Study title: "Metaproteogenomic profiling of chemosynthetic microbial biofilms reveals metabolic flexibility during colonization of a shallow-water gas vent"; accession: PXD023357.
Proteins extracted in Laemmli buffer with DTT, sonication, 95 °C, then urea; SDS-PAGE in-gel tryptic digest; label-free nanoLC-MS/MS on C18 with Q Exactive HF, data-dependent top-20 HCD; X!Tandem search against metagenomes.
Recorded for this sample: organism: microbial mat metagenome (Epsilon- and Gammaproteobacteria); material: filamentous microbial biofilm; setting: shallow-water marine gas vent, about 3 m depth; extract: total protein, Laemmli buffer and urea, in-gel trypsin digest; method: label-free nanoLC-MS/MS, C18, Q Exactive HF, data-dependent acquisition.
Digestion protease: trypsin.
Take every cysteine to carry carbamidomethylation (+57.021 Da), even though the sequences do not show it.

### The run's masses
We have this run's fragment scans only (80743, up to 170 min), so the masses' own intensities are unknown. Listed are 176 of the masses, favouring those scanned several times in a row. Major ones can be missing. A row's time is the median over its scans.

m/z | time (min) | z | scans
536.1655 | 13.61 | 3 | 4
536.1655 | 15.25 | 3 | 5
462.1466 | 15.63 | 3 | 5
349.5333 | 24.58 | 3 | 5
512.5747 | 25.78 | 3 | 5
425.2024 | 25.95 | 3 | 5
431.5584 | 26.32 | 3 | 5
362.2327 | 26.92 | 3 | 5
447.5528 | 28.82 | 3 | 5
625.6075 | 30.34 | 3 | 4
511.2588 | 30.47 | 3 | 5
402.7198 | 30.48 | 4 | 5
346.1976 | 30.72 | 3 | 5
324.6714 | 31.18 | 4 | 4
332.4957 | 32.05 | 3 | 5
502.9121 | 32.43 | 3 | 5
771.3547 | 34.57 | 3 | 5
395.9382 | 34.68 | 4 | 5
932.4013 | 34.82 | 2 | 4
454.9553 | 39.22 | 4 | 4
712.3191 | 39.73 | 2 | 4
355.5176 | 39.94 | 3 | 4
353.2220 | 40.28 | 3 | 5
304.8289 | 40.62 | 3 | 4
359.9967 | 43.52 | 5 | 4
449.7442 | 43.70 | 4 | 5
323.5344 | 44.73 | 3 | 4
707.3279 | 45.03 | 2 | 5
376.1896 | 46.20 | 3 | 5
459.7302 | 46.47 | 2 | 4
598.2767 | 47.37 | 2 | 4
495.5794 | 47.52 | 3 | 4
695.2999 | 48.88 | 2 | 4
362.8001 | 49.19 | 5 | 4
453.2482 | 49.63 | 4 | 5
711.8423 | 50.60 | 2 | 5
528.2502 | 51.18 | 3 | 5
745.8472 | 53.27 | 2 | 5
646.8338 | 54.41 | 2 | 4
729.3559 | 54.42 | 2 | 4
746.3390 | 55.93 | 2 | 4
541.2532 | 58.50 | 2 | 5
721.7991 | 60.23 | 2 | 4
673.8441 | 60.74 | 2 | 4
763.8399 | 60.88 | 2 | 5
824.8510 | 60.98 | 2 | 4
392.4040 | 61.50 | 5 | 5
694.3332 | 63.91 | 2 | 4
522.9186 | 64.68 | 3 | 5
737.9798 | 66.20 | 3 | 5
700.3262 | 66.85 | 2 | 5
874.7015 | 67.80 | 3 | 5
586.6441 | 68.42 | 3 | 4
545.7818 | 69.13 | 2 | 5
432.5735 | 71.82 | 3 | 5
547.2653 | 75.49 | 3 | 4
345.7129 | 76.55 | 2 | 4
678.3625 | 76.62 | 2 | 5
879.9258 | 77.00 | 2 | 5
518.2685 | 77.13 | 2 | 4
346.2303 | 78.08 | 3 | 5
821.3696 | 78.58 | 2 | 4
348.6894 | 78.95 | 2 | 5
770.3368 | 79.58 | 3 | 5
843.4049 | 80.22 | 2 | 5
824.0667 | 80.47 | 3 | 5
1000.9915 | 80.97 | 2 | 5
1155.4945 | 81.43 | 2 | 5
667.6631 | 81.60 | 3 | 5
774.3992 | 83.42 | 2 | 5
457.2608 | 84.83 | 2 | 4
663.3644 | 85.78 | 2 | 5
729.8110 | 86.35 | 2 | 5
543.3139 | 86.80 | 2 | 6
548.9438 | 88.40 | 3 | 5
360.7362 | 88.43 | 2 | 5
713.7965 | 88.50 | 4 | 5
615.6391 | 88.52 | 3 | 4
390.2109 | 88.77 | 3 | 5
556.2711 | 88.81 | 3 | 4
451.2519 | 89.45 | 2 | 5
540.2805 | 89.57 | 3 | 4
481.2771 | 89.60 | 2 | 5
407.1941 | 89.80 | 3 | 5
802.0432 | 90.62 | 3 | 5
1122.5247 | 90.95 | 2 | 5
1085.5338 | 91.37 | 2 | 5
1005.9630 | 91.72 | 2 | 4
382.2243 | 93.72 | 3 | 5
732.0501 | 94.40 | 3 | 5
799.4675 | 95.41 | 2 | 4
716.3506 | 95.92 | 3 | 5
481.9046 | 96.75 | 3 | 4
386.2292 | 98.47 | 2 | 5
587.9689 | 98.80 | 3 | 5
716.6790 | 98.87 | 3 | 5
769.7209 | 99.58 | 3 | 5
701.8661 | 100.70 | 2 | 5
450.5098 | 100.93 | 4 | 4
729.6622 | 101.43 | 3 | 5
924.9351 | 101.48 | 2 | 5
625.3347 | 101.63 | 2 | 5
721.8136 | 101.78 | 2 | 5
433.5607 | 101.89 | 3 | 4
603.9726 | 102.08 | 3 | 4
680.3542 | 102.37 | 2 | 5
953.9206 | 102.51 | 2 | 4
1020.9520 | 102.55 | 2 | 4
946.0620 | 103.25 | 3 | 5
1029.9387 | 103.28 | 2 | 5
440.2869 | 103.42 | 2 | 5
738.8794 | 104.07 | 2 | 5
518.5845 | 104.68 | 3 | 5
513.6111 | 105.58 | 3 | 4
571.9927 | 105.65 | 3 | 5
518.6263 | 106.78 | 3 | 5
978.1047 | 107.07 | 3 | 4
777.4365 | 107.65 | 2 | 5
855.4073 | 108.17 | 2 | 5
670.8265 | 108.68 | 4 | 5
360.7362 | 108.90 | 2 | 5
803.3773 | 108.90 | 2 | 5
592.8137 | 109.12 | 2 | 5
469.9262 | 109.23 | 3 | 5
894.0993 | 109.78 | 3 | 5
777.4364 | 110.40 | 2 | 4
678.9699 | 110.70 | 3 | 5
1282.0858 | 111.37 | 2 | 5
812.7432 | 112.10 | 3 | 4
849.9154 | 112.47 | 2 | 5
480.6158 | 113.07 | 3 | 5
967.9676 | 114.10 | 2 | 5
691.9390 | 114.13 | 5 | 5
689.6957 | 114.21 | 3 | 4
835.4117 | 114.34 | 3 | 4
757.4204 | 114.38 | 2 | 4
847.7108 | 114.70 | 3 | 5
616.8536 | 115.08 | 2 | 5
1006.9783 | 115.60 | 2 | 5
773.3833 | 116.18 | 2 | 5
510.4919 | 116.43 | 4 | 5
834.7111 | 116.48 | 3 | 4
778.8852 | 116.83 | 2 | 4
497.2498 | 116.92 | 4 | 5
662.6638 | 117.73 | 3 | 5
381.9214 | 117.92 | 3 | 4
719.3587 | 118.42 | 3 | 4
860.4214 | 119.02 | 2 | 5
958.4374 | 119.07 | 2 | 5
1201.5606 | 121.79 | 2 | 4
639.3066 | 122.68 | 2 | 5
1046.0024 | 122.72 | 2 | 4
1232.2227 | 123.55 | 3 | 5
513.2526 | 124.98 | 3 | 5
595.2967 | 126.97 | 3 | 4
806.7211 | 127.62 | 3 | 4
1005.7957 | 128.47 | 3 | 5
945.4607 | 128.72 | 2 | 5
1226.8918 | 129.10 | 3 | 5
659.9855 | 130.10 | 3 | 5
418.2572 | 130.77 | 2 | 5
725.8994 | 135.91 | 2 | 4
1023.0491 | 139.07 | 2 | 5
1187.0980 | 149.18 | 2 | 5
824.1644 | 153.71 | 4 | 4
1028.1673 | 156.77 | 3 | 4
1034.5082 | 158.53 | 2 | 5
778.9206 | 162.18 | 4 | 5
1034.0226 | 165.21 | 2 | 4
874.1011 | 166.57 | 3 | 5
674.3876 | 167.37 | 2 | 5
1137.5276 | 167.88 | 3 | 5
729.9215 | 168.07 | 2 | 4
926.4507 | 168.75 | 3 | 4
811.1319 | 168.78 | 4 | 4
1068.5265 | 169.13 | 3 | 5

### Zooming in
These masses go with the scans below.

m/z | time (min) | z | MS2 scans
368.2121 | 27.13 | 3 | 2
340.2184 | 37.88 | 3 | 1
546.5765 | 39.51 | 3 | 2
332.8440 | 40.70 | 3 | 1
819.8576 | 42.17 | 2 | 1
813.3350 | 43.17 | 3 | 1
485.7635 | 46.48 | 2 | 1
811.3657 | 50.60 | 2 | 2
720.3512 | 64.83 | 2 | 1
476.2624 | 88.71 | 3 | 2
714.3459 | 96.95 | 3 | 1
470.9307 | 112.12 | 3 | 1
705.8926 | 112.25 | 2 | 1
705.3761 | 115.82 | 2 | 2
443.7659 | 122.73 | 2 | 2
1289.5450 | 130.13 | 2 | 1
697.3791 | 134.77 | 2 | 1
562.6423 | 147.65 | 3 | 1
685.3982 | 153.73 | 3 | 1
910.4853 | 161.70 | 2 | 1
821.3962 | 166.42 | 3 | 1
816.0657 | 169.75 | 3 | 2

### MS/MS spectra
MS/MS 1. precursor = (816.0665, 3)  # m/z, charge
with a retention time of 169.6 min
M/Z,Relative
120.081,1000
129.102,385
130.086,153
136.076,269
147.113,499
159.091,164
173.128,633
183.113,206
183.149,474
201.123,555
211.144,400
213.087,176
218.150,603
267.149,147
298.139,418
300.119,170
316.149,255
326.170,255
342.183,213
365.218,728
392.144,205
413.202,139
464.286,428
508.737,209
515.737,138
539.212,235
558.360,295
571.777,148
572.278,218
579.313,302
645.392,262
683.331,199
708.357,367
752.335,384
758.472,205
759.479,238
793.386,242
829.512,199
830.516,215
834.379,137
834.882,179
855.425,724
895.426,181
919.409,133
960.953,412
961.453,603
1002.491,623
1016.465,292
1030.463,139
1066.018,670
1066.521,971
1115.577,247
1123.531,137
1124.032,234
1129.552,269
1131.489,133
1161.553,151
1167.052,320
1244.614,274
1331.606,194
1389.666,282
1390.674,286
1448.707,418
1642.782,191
Assigned peaks: y1 (147.113); y2 (218.150); y3 (365.218); y3^2 (183.113); y4 (464.286); y5 (579.313); y6 (708.357); y7 (855.425); y8 (1002.491); y9 (1115.577); y10 (1244.614); y12 (1448.707); y13^2 (793.386); y14 (1642.782); y15^2 (895.426); y16^2 (960.953); y18^2 (1066.018); y19^2 (1123.531); y20^2 (1167.052); b2 (201.123); b3 (316.149); b4 (413.202); b12 (1331.606); y1-18 (129.102); y1-17 (130.086); b3-18 (298.139); a2 (173.128); int(PI-28) (183.149); int(PI) (211.144); int(DP) (213.087); int(SDP) (300.119); int(DPI) (326.170); int(PIM) (342.183); int(FED) (392.144); int(FFED) (539.212); int(PIMFGH) (683.331); imm. F (120.081); y16^2 M+1 (961.453); y18^2 M+1 (1066.521); y19^2 M+1 (1124.032)
Best match: ISDPIMFGHGFEIFFEDVFAK
Posterior probability: 99%
Next best: -

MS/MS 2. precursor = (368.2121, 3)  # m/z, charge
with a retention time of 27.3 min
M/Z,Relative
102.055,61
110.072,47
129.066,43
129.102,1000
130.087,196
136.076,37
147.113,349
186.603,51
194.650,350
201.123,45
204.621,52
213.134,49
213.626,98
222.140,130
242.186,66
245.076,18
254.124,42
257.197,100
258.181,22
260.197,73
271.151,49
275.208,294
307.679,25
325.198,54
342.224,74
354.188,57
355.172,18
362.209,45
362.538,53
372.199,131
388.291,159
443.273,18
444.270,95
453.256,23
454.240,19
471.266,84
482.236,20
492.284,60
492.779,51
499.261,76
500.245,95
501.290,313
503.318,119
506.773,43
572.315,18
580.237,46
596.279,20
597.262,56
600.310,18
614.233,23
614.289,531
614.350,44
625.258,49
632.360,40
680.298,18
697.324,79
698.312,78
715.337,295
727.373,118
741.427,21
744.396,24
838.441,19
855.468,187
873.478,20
Assigned peaks: y1 (147.113); y2 (275.208); y3 (388.291); y3^2 (194.650); y4 (503.318); y5 (632.360); y7^2 (444.270); y8^2 (501.290); b3 (372.199); b3^2 (186.603); b4 (471.266); b5 (600.310); b6 (715.337); y1-18 (129.102); y1-17 (130.087); y2-18 (257.197); y2-17 (258.181); y5-18 (614.350); y5-18^2 (307.679); y8-18^2 (492.284); y8-17^2 (492.779); b3-18 (354.188); b3-17 (355.172); b4-18 (453.256); b4-17 (454.240); b6-18 (697.324); b6-17 (698.312); a4 (443.273); a5 (572.315); prec-18^3 (362.209); prec-17^3 (362.538); int(IK) (242.186); int(ED) (245.076); int(NR) (271.151); int(NRVE) (499.261); int(RVED) (500.245); imm. E (102.055)
Best match: TNRVEDIKK
Posterior probability: 99%
Next best: -

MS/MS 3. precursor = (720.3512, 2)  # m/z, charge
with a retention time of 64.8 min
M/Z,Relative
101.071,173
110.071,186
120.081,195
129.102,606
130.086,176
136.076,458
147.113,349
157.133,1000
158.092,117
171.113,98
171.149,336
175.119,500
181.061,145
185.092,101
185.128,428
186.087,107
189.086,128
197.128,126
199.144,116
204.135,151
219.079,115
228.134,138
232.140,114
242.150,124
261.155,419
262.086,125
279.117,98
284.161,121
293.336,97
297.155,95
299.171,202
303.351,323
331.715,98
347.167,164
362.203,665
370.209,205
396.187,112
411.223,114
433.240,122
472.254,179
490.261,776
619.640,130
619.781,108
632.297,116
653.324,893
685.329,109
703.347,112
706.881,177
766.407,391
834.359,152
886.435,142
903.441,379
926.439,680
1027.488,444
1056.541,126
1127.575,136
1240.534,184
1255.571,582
Assigned peaks: y1 (147.113); y2 (204.135); y3 (261.155); y4 (362.203); y5 (433.240); y6 (490.261); y7 (653.324); y8 (766.407); y9 (926.439); y10 (1027.488); y13 (1255.571); b2 (185.128); b3 (242.150); b4 (299.171); y1-18 (129.102); y1-17 (130.086); y6-18 (472.254); y13-17^2 (619.781); b5-17 (396.187); a2 (157.133); int(LG) (171.113); int(LGG) (228.134); int(TC) (262.086); imm. Y (136.076)
Best match: ALGGNTCLYGATGGK
Posterior probability: 99%
Next best: -

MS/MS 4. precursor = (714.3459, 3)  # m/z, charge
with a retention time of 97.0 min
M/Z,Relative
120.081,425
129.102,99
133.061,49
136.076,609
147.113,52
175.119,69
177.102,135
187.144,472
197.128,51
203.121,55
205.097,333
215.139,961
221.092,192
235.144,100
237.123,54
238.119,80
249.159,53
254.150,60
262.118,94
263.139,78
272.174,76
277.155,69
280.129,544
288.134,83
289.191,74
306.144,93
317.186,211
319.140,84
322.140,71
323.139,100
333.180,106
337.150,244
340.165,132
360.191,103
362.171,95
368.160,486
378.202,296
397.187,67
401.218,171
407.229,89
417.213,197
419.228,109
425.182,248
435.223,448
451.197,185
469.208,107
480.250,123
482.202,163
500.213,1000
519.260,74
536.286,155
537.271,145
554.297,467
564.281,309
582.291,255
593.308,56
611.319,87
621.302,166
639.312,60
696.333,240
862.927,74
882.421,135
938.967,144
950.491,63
Assigned peaks: -
Best match: not identified

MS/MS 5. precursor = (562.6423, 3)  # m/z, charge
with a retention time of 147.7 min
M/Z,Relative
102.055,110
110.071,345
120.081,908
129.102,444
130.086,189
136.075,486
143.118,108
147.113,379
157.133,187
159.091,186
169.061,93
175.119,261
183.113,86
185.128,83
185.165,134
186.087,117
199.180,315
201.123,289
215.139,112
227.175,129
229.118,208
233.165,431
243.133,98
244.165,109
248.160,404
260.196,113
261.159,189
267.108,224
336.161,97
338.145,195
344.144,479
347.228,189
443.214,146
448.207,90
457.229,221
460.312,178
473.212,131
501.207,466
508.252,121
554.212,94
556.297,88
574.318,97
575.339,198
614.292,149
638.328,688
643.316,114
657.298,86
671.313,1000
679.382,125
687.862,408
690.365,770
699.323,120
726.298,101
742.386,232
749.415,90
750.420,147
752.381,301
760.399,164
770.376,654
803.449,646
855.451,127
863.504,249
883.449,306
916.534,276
Assigned peaks: y1 (147.113); y2 (248.160); y3 (347.228); y4 (460.312); y5 (575.339); y6 (690.365); y7 (803.449); y8 (916.534); b2 (267.108); b3 (338.145); b4 (501.207); b5 (614.292); b6 (671.313); b6^2 (336.161); b7 (770.376); b10^2 (556.297); y1-18 (129.102); y1-17 (130.086); a4 (473.212); a6 (643.316); a7 (742.386); int(VT-18) (183.113); int(LI-28) (199.180); int(VT) (201.123); int(LI) (227.175); int(ID) (229.118); int(IDD) (344.144); int(DDLV) (443.214); int(LIDD) (457.229); imm. E (102.055); imm. H (110.071); imm. Y (136.075)
Best match: HEAYIGVLIDDLVTK
Posterior probability: 99%
Next best: -

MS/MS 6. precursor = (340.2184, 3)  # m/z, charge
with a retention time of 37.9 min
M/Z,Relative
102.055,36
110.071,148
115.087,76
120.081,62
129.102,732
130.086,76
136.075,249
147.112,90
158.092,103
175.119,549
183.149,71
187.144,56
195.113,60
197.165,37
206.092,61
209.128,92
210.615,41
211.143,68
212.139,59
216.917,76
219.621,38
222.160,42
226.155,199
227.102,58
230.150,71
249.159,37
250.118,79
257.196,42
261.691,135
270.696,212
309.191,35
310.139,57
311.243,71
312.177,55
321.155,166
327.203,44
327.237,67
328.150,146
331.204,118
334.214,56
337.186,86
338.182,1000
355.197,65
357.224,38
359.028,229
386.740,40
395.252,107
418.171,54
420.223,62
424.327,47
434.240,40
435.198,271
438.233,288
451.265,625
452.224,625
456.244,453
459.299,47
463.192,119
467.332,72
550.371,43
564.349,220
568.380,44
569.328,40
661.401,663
Assigned peaks: y1 (175.119); y2 (338.182); y3 (451.265); y4 (564.349); y5 (661.401); y5^2 (331.204); y6^2 (395.252); y7^2 (459.299); b2 (230.150); b5 (568.380); y1-17 (158.092); y2-17 (321.155); y3-17 (434.240); y6-17^2 (386.740); b2-18 (212.139); b5-18 (550.371); prec-18^3 (334.214); int(PL-28) (183.149); int(PL) (211.143); int(KP) (226.155); int(KK) (257.196); int(KKPL) (467.332); imm. Y (136.075)
Best match: TKKPLIYR
Posterior probability: 99%
Next best: -

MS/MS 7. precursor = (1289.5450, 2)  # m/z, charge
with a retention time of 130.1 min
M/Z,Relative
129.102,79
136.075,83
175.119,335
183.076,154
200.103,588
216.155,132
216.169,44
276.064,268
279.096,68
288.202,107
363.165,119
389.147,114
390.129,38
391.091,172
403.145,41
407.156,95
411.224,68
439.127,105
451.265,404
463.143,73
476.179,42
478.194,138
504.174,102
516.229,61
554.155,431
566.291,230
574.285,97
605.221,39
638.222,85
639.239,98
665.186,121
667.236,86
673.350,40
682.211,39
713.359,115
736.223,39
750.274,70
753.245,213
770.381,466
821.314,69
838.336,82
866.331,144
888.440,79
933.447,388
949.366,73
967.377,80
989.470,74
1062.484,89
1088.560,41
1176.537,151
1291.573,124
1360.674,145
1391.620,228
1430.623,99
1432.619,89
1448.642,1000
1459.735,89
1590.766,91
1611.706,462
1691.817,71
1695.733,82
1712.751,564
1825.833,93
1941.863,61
Assigned peaks: y1 (175.119); y2 (288.202); y3 (451.265); y4 (566.291); y5 (713.359); y6 (770.381); y7 (933.447); y8 (1062.484); y9 (1176.537); y11 (1391.620); y12 (1448.642); y13 (1611.706); y14 (1712.751); y15 (1825.833); b2 (200.103); b3 (363.165); b4 (478.194); b5 (638.222); b6 (753.245); b7 (866.331); b8 (967.377); y12-18 (1430.623); y14-17 (1695.733); b2-17 (183.076); b6-17 (736.223); b8-18 (949.366); a7 (838.336); int(DC) (276.064); int(YD) (279.096); int(CDI) (389.147); int(DCD) (391.091); int(QYD) (407.156); int(YDC) (439.127); int(DCDI) (504.174); int(YDCD) (554.155); imm. Y (136.075)
Best match: AQYDCDITYGTNNEYGFDYLR
Posterior probability: 99%
Next best: -

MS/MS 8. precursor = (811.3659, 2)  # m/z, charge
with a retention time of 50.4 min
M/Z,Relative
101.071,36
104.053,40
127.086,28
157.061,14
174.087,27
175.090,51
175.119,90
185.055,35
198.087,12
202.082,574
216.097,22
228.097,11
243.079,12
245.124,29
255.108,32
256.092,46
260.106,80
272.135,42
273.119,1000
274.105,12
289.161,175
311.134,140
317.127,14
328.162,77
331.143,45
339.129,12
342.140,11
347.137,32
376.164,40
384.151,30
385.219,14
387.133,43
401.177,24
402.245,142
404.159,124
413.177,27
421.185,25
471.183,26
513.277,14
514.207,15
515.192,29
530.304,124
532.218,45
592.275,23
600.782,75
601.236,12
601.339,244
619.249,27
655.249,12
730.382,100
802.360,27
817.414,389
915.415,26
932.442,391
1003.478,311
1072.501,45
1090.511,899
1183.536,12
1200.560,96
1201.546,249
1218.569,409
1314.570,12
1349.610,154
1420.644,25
Assigned peaks: y1 (175.119); y2 (289.161); y3 (402.245); y4 (530.304); y5 (601.339); y6 (730.382); y7 (817.414); y8 (932.442); y9 (1003.478); y10 (1090.511); y11 (1218.569); y12 (1349.610); y13 (1420.644); b2 (202.082); b3 (273.119); b4 (404.159); b5 (532.218); b6 (619.249); y2-17 (272.135); y3-17 (385.219); y4-17 (513.277); y8-17 (915.415); y10-18 (1072.501); y11-18 (1200.560); y11-17 (1201.546); y11-18^2 (600.782); b2-17 (185.055); b3-18 (255.108); b3-17 (256.092); b4-17 (387.133); b5-18 (514.207); b5-17 (515.192); b6-18 (601.236); a2 (174.087); a3 (245.124); a4 (376.164); prec-18^2 (802.360); int(QS-18) (198.087); int(QS) (216.097); int(MQ) (260.106); int(SAD) (274.105); int(NAM) (317.127); int(AMQ) (331.143); int(MQS) (347.137); imm. Q (101.071); imm. M (104.053)
Best match: SNAMQSADSEAQINR
Posterior probability: 99%
Next best: -

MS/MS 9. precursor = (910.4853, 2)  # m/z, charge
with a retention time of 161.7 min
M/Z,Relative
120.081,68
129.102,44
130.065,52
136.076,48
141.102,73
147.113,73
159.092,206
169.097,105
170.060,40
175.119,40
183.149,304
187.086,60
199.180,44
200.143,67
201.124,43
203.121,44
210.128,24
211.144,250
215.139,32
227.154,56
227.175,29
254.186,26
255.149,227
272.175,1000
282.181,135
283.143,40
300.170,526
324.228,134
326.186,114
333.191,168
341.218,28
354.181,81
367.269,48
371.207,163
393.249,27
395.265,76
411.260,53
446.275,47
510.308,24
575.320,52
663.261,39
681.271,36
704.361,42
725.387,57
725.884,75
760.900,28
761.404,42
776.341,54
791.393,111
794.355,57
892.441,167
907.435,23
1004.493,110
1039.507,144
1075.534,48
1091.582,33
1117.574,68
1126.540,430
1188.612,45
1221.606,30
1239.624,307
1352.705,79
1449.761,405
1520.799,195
Assigned peaks: -
Best match: not identified

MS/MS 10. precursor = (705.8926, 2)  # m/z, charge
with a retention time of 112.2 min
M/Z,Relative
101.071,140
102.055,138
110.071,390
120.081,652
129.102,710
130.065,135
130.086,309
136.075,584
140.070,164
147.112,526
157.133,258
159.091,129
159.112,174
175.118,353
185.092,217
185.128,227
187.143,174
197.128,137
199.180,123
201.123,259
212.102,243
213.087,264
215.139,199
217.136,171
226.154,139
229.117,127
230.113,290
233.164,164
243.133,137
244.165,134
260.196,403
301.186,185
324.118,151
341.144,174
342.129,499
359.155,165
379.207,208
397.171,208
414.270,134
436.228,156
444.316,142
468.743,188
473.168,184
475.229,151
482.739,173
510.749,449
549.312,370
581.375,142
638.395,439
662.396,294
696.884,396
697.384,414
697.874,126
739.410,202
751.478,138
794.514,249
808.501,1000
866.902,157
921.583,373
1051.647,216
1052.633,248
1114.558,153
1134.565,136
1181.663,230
Assigned peaks: y1 (147.112); y2 (260.196); y4 (444.316); y5 (581.375); y6 (638.395); y7 (751.478); y8 (808.501); y9 (921.583); y10 (1052.633); y11 (1181.663); b2 (230.113); b3 (359.155); y1-18 (129.102); y1-17 (130.086); b2-18 (212.102); b2-17 (213.087); b3-18 (341.144); b3-17 (342.129); b4-17 (473.168); b9-18^2 (475.229); b10-18^2 (510.749); b11-17 (1134.565); a1 (101.071); prec-18^2 (696.884); int(AI-28) (157.133); int(AI) (185.128); int(LGHA) (379.207); imm. E (102.055); imm. H (110.071); prec-18^2 M+1 (697.384)
Best match: QTEMLGLGHAILK
Posterior probability: 99%
Next best: -

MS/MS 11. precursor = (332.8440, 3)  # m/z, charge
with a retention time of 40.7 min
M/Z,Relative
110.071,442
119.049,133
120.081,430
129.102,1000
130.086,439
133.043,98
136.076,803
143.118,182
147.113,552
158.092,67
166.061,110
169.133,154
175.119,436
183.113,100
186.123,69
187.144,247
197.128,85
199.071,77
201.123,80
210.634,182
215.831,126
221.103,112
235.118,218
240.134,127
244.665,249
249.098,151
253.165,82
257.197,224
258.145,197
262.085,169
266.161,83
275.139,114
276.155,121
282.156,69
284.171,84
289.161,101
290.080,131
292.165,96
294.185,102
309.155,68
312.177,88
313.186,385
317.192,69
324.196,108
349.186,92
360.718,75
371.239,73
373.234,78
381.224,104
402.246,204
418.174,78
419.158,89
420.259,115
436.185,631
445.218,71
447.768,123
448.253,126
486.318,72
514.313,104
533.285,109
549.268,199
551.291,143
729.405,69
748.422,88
Assigned peaks: y1 (147.113); y2 (276.155); y3 (436.185); y4 (549.268); y4^2 (275.139); b2 (292.165); b3 (349.186); b4 (448.253); y1-18 (129.102); y1-17 (130.086); y2-18 (258.145); y3-18 (418.174); y3-17 (419.158); a4 (420.259); imm. C(cam) (133.043); imm. Y (136.076)
Best match: YKGVLCEK
Posterior probability: 95%
Next best: -

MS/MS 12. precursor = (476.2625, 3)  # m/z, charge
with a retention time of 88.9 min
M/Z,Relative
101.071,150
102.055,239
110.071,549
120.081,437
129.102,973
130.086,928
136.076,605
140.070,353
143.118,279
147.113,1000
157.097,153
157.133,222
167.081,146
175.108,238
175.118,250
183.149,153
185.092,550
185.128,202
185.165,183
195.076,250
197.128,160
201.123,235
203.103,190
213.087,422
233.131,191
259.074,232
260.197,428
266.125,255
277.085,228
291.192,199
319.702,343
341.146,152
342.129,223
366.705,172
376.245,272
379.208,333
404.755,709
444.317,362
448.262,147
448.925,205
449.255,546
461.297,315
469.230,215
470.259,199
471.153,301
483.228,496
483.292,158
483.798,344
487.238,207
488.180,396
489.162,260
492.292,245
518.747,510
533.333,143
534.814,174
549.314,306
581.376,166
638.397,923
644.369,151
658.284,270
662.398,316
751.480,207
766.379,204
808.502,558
Compared with scan 10, this peptide measures about 16.00 Da heavier. Recurring here: scan 10's y1, y2, y4, y5, y6, y7 and y8.
Assigned peaks: y1 (147.113); y2 (260.197); y4 (444.317); y5 (581.376); y5^2 (291.192); y6 (638.397); y6^2 (319.702); y7 (751.480); y7^2 (376.245); y8 (808.502); y8^2 (404.755); y9^2 (461.297); y10^2 (534.814); y1-18 (129.102); y1-17 (130.086); b2-17 (213.087); b3-18 (341.146); b3-17 (342.129); b4-18 (488.180); b4-17 (489.162); b6-18 (658.284); b9-18^2 (483.228); b10-18^2 (518.747); a1 (101.071); prec-18^3 (470.259); int(AI-28) (157.133); int(AI) (185.128); int(EM[+15.9949]-18) (259.074); int(GHA) (266.125); int(EM[+15.9949]) (277.085); int(LGHA) (379.208); imm. E (102.055); imm. H (110.071)
Best match: QTEM[+15.9949]LGLGHAILK
Posterior probability: 99%
Next best: -

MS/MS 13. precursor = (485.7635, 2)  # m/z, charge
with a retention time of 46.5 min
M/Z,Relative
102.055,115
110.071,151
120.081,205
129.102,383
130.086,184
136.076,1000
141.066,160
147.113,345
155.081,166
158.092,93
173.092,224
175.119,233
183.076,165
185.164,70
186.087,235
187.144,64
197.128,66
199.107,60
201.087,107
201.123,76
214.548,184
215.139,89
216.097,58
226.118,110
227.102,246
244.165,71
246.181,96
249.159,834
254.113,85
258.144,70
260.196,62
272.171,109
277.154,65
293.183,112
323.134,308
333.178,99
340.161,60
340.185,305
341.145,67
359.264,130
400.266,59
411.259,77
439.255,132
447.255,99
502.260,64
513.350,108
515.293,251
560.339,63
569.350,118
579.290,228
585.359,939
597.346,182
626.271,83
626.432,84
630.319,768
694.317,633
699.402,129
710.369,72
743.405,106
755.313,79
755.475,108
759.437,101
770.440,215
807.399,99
Assigned peaks: y1 (147.113); y2 (246.181); y3 (359.264); y5 (585.359); y5^2 (293.183); y6 (699.402); y7 (770.440); b2 (201.087); y1-18 (129.102); y1-17 (130.086); b2-18 (183.076); b3-18 (254.113); a1 (102.055); a2 (173.092); int(NPE-18) (323.134); int(PEL) (340.185); int(NPE) (341.145); int(PELV) (439.255)
Best match: EAANPELVK
Posterior probability: 95%
Next best: -

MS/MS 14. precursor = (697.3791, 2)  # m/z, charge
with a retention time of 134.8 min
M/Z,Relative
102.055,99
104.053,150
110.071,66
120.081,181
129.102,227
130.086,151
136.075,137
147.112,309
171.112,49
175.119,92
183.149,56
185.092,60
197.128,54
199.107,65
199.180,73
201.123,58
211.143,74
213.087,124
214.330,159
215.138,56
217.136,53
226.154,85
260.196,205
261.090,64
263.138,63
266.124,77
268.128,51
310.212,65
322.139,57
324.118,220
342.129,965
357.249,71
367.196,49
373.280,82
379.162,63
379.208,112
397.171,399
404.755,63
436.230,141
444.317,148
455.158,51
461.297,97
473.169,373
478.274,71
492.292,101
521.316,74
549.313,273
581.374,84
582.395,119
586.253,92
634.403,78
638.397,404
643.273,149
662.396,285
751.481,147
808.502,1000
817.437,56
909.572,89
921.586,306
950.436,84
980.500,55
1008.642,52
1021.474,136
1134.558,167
Relative to scan 10, the neutral mass is about 17.03 Da lighter. Shared peaks include scan 10's y1, y2, y4, y5, y6, y7, y8 and y9. Shifted by that mass: scan 10's b2 to 213.087, b3 to 342.129.
Assigned peaks: y1 (147.112); y2 (260.196); y3 (373.280); y4 (444.317); y5 (581.374); y6 (638.397); y7 (751.481); y8 (808.502); y8^2 (404.755); y9 (921.586); y9^2 (461.297); b2 (213.087); b3 (342.129); b4 (473.169); b5 (586.253); b6 (643.273); b9 (950.436); b10 (1021.474); b11 (1134.558); y1-18 (129.102); y1-17 (130.086); b3-18 (324.118); b4-18 (455.158); a2 (185.092); int(LG) (171.112); int(EM) (261.090); int(GHA) (266.124); int(LGHA) (379.208); imm. E (102.055); imm. M (104.053); imm. H (110.071)
Best match: [-17.0265]-QTEMLGLGHAILK
Posterior probability: 99%
Next best: -

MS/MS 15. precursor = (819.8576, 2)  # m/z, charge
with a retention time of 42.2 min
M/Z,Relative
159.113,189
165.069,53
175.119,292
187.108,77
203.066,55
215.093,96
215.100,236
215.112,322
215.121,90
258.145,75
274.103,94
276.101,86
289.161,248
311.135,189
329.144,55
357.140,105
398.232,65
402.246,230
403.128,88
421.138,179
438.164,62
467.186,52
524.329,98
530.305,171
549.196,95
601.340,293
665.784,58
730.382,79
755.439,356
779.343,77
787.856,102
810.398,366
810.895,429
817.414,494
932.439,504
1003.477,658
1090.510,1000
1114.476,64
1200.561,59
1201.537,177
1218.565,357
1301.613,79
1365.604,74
Compared with scan 8, the neutral mass is about 16.98 Da heavier. The peaks in common include scan 8's y4, y5, y6, y7, y8, y9, y10 and y11. Shifted by that mass: scan 8's b4 to 421.138, b5 to 549.196.
Assigned peaks: y1 (175.119); y2 (289.161); y3 (402.246); y4 (530.305); y5 (601.340); y6 (730.382); y7 (817.414); y8 (932.439); y9 (1003.477); y10 (1090.510); y11 (1218.565); y12 (1365.604); b2 (203.066); b3 (274.103); b4 (421.138); b5 (549.196); y11-18 (1200.561); y11-17 (1201.537); y12-64 (1301.613); b4-64 (357.140); b4-18 (403.128); prec-64^2 (787.856); int(M[+15.9949]Q) (276.101); int(EAQ-18) (311.135); int(EAQ) (329.144)
Best match: SN[+0.9840]AM[+15.9949]QSADSEAQINR
Posterior probability: 98%
Next best: -

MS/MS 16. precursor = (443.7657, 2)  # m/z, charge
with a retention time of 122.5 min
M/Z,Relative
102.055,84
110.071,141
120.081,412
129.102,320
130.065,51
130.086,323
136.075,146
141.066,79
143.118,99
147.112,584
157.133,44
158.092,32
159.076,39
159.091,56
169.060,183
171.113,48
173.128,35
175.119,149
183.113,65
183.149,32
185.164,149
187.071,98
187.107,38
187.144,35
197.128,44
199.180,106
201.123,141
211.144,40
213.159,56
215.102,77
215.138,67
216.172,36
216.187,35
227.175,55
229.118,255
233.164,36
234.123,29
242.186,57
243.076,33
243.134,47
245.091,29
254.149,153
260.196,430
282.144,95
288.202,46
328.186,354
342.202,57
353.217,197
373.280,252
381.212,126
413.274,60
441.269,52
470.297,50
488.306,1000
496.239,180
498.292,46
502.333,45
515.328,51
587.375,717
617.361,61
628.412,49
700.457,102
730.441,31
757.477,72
Assigned peaks: y1 (147.112); y2 (260.196); y3 (373.280); y4 (488.306); y5 (587.375); y6 (700.457); y7 (757.477); b2 (187.071); y1-18 (129.102); y1-17 (130.086); y2-18 (242.186); y4-18 (470.297); b2-18 (169.060); b3-18 (282.144); b4-18 (381.212); b5-18 (496.239); a1 (102.055); a2 (159.076); int(GL-28) (143.118); int(GL) (171.113); int(LV-28) (185.164); int(VD-28) (187.107); int(LI-28) (199.180); int(DL-28) (201.123); int(LV) (213.159); int(VD) (215.102); int(LI) (227.175); int(DL) (229.118); int(LVD) (328.186); int(DLI) (342.202); int(LVDL) (441.269)
Best match: EGLVDLIK
Posterior probability: 99%
Next best: -

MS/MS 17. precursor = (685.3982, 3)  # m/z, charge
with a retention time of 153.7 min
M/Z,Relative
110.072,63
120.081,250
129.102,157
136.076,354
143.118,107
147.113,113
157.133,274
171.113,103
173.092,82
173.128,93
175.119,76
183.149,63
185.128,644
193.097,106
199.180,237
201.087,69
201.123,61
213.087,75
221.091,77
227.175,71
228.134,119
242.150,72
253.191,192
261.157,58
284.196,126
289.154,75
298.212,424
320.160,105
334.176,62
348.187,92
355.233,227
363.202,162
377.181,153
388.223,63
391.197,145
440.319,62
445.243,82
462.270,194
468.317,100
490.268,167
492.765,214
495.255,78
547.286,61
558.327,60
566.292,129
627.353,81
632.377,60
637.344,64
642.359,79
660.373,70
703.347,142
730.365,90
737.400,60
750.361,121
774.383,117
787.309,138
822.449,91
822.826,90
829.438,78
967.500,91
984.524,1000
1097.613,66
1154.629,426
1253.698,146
Assigned peaks: y1 (147.113); y2 (261.157); y3 (348.187); y4 (495.255); y5 (566.292); y6 (703.347); y7 (774.383); y9 (984.524); y9^2 (492.765); y10 (1097.613); y11 (1154.629); y12 (1253.698); y12^2 (627.353); y14^2 (737.400); y16^2 (822.449); b2 (185.128); b3 (298.212); b5 (468.317); y1-18 (129.102); y9-17 (967.500); a2 (157.133); a5 (440.319); int(IG-28) (143.118); int(IG) (171.113); int(GY-28) (193.097); int(II-28) (199.180); int(GY) (221.091); int(II) (227.175); int(GLG) (228.134); int(IIG) (284.196); int(GYV) (320.160); int(LGY) (334.176); int(AIIG) (355.233); int(GYVG) (377.181); int(GLGY) (391.197); int(PLAHAF) (637.344); imm. H (110.072); imm. F (120.081); imm. Y (136.076)
Best match: IAIIGLGYVGLPLAHAFSNK
Posterior probability: 99%
Next best: -

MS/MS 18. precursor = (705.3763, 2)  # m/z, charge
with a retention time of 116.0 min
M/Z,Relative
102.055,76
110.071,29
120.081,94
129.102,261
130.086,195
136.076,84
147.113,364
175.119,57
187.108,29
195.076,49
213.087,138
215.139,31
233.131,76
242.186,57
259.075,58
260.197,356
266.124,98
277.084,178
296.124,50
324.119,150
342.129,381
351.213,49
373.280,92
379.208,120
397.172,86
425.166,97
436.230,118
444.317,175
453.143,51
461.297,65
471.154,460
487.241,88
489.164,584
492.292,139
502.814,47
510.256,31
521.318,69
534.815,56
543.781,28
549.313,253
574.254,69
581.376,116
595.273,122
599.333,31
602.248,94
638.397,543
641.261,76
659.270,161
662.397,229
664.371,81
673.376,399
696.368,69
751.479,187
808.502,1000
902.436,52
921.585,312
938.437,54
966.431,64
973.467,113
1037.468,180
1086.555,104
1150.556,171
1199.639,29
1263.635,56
Compared with scan 14, the neutral mass is about 15.99 Da heavier. Shared peaks include that scan's y3, y4, y5, y6, y7, y8, y9 and y9^2. Moved by the same mass: scan 14's b4 to 489.164, b5 to 602.248, b6 to 659.270, b9 to 966.431, b10 to 1037.468.
Assigned peaks: y1 (147.113); y2 (260.197); y3 (373.280); y4 (444.317); y5 (581.376); y6 (638.397); y7 (751.479); y8 (808.502); y9 (921.585); y9^2 (461.297); y10^2 (534.815); y11^2 (599.333); b2 (213.087); b3 (342.129); b4 (489.164); b5 (602.248); b6 (659.270); b9 (966.431); b10 (1037.468); b11 (1150.556); b12 (1263.635); y1-18 (129.102); y1-17 (130.086); y2-18 (242.186); y10-64^2 (502.814); b2-18 (195.076); b3-18 (324.119); b4-64 (425.166); b4-18 (471.154); b6-64 (595.273); b6-18 (641.261); b9-64 (902.436); b10-64 (973.467); b11-64 (1086.555); b12-64 (1199.639); a5 (574.254); a9 (938.437); prec-64^2 (673.376); prec-18^2 (696.368); int(EM[+15.9949]-18) (259.075); int(GHA) (266.124); int(EM[+15.9949]) (277.084); int(LGHA) (379.208); imm. E (102.055); imm. H (110.071)
Best match: [-17.0265]-QTEM[+15.9949]LGLGHAILK
Posterior probability: 99%
Next best: -

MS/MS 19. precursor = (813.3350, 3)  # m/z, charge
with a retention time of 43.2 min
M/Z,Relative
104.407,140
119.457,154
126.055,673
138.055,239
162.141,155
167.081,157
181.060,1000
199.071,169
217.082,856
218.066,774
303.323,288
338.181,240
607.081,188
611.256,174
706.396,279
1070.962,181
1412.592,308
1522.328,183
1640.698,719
Assigned peaks: -
Best match: none found

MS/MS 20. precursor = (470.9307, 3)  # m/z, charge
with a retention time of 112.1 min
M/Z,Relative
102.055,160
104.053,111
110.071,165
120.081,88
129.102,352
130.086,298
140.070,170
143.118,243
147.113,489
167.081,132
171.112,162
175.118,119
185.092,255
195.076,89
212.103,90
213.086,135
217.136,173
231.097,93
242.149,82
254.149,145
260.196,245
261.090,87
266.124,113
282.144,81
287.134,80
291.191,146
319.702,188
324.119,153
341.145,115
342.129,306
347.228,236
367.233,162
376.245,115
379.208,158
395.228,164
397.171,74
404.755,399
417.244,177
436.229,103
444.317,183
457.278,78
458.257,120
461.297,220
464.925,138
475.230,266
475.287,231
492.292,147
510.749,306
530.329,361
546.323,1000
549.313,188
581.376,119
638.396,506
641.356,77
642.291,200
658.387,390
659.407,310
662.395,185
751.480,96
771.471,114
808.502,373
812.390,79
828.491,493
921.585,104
Same neutral mass as scan 10, in a different charge state and at about the same time. Shared peaks include scan 10's y1, y2, y4, y5, y6, y7, y8 and y9.
Assigned peaks: y1 (147.113); y2 (260.196); y4 (444.317); y5 (581.376); y5^2 (291.191); y6 (638.396); y6^2 (319.702); y7 (751.480); y7^2 (376.245); y8 (808.502); y8^2 (404.755); y9 (921.585); y9^2 (461.297); y1-18 (129.102); y1-17 (130.086); b2-18 (212.103); b2-17 (213.086); b3-18 (341.145); b3-17 (342.129); b6-18 (642.291); b8-18 (812.390); b9-18^2 (475.230); b10-18^2 (510.749); prec-18^3 (464.925); int(LG-28) (143.118); int(LG) (171.112); int(TE) (231.097); int(EM) (261.090); int(GHA) (266.124); int(LGHA) (379.208); imm. E (102.055); imm. M (104.053); imm. H (110.071)
Best match: QTEMLGLGHAILK
Posterior probability: 99%
Next best: -

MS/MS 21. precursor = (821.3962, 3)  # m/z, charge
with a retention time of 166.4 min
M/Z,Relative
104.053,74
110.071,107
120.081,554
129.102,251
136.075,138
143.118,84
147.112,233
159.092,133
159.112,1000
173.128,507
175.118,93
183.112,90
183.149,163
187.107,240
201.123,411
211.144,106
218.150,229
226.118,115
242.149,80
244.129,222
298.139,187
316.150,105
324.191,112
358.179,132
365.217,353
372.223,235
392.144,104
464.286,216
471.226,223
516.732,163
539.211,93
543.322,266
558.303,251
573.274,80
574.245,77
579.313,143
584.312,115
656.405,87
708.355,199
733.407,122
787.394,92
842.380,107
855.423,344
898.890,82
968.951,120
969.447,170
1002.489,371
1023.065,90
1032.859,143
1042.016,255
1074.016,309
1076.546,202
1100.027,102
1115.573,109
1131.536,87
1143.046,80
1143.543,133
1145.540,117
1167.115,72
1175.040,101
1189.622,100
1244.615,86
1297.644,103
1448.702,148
Compared with scan 1, this peptide measures about 15.99 Da heavier. Shared peaks include that scan's y4, y5, y6, y7, y8, y9, y10 and y12. Moved by the same mass, divided by the ion's charge: scan 1's y16^2 to 968.951, y18^2 to 1074.016, y19^2 to 1131.536, y20^2 to 1175.040.
Assigned peaks: y1 (147.112); y2 (218.150); y3 (365.217); y3^2 (183.112); y4 (464.286); y5 (579.313); y6 (708.355); y7 (855.423); y8 (1002.489); y9 (1115.573); y10 (1244.615); y12 (1448.702); y16^2 (968.951); y18^2 (1074.016); y19^2 (1131.536); y20^2 (1175.040); b2 (201.123); b3 (316.150); y1-18 (129.102); y18-64^2 (1042.016); y20-64^2 (1143.046); b3-18 (298.139); a2 (173.128); int(PI-28) (183.149); int(PI) (211.144); int(PIM[+15.9949]) (358.179); int(FED) (392.144); int(FFED) (539.211); imm. M (104.053); imm. H (110.071); imm. F (120.081); y16^2 M+1 (969.447); y20-64^2 M+1 (1143.543)
Best match: ISDPIM[+15.9949]FGHGFEIFFEDVFAK
Posterior probability: 99%
Next best: -

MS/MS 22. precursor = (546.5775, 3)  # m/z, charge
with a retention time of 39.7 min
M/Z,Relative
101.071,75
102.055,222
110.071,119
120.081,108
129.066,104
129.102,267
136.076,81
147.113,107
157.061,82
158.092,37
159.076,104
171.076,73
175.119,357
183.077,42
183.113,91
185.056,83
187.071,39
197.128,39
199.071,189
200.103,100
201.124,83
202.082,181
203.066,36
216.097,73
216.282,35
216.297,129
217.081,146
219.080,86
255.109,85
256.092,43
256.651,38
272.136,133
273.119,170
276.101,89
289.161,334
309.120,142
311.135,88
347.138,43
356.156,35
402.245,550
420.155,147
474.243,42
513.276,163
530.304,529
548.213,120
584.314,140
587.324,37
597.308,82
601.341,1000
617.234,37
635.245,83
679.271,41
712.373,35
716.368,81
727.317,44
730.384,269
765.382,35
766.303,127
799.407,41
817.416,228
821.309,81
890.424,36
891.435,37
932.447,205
Compared with scan 15, the neutral mass is about 0.99 Da lighter. Shared peaks include that scan's y1, y2, y3, y4, y5, y6, y7 and y8. Shifted by that mass: scan 15's b2 to 202.082, b3 to 273.119, b4 to 420.155, b5 to 548.213.
Assigned peaks: y1 (175.119); y2 (289.161); y3 (402.245); y4 (530.304); y5 (601.341); y6 (730.384); y7 (817.416); y8 (932.447); b2 (202.082); b3 (273.119); b4 (420.155); b5 (548.213); b6 (635.245); b8 (821.309); y1-17 (158.092); y2-17 (272.136); y4-17 (513.276); y5-17 (584.314); y6-18 (712.373); y7-18 (799.407); b2-17 (185.056); b3-18 (255.109); b3-17 (256.092); b4-64 (356.156); b6-18 (617.234); int(SA) (159.076); int(AD) (187.071); int(SE-18) (199.071); int(AQ) (200.103); int(DS) (203.066); int(QS) (216.097); int(SE) (217.081); int(AM[+15.9949]) (219.080); int(M[+15.9949]Q) (276.101); int(AM[+15.9949]Q) (347.138); imm. Q (101.071); imm. E (102.055)
Best match: SNAM[+15.9949]QSADSEAQINR
Posterior probability: 99%
Next best: -

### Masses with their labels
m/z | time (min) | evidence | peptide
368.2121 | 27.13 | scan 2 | TNRVEDIKK
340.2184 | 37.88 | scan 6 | TKKPLIYR
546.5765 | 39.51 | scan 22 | SNAM[+15.9949]QSADSEAQINR
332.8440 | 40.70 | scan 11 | YKGVLCEK
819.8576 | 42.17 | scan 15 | SN[+0.9840]AM[+15.9949]QSADSEAQINR
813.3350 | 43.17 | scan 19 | unassigned
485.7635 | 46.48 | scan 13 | EAANPELVK
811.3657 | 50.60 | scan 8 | SNAMQSADSEAQINR
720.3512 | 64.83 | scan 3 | ALGGNTCLYGATGGK
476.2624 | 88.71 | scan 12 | QTEM[+15.9949]LGLGHAILK
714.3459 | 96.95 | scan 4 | unassigned
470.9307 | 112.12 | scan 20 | QTEMLGLGHAILK
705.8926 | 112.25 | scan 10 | QTEMLGLGHAILK
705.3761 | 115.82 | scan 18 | [-17.0265]-QTEM[+15.9949]LGLGHAILK
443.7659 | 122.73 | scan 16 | EGLVDLIK
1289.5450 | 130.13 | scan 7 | AQYDCDITYGTNNEYGFDYLR
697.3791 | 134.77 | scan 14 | [-17.0265]-QTEMLGLGHAILK
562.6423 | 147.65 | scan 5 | HEAYIGVLIDDLVTK
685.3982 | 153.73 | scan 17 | IAIIGLGYVGLPLAHAFSNK
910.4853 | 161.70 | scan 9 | unassigned
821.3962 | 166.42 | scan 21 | ISDPIM[+15.9949]FGHGFEIFFEDVFAK
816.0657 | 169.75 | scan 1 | ISDPIMFGHGFEIFFEDVFAK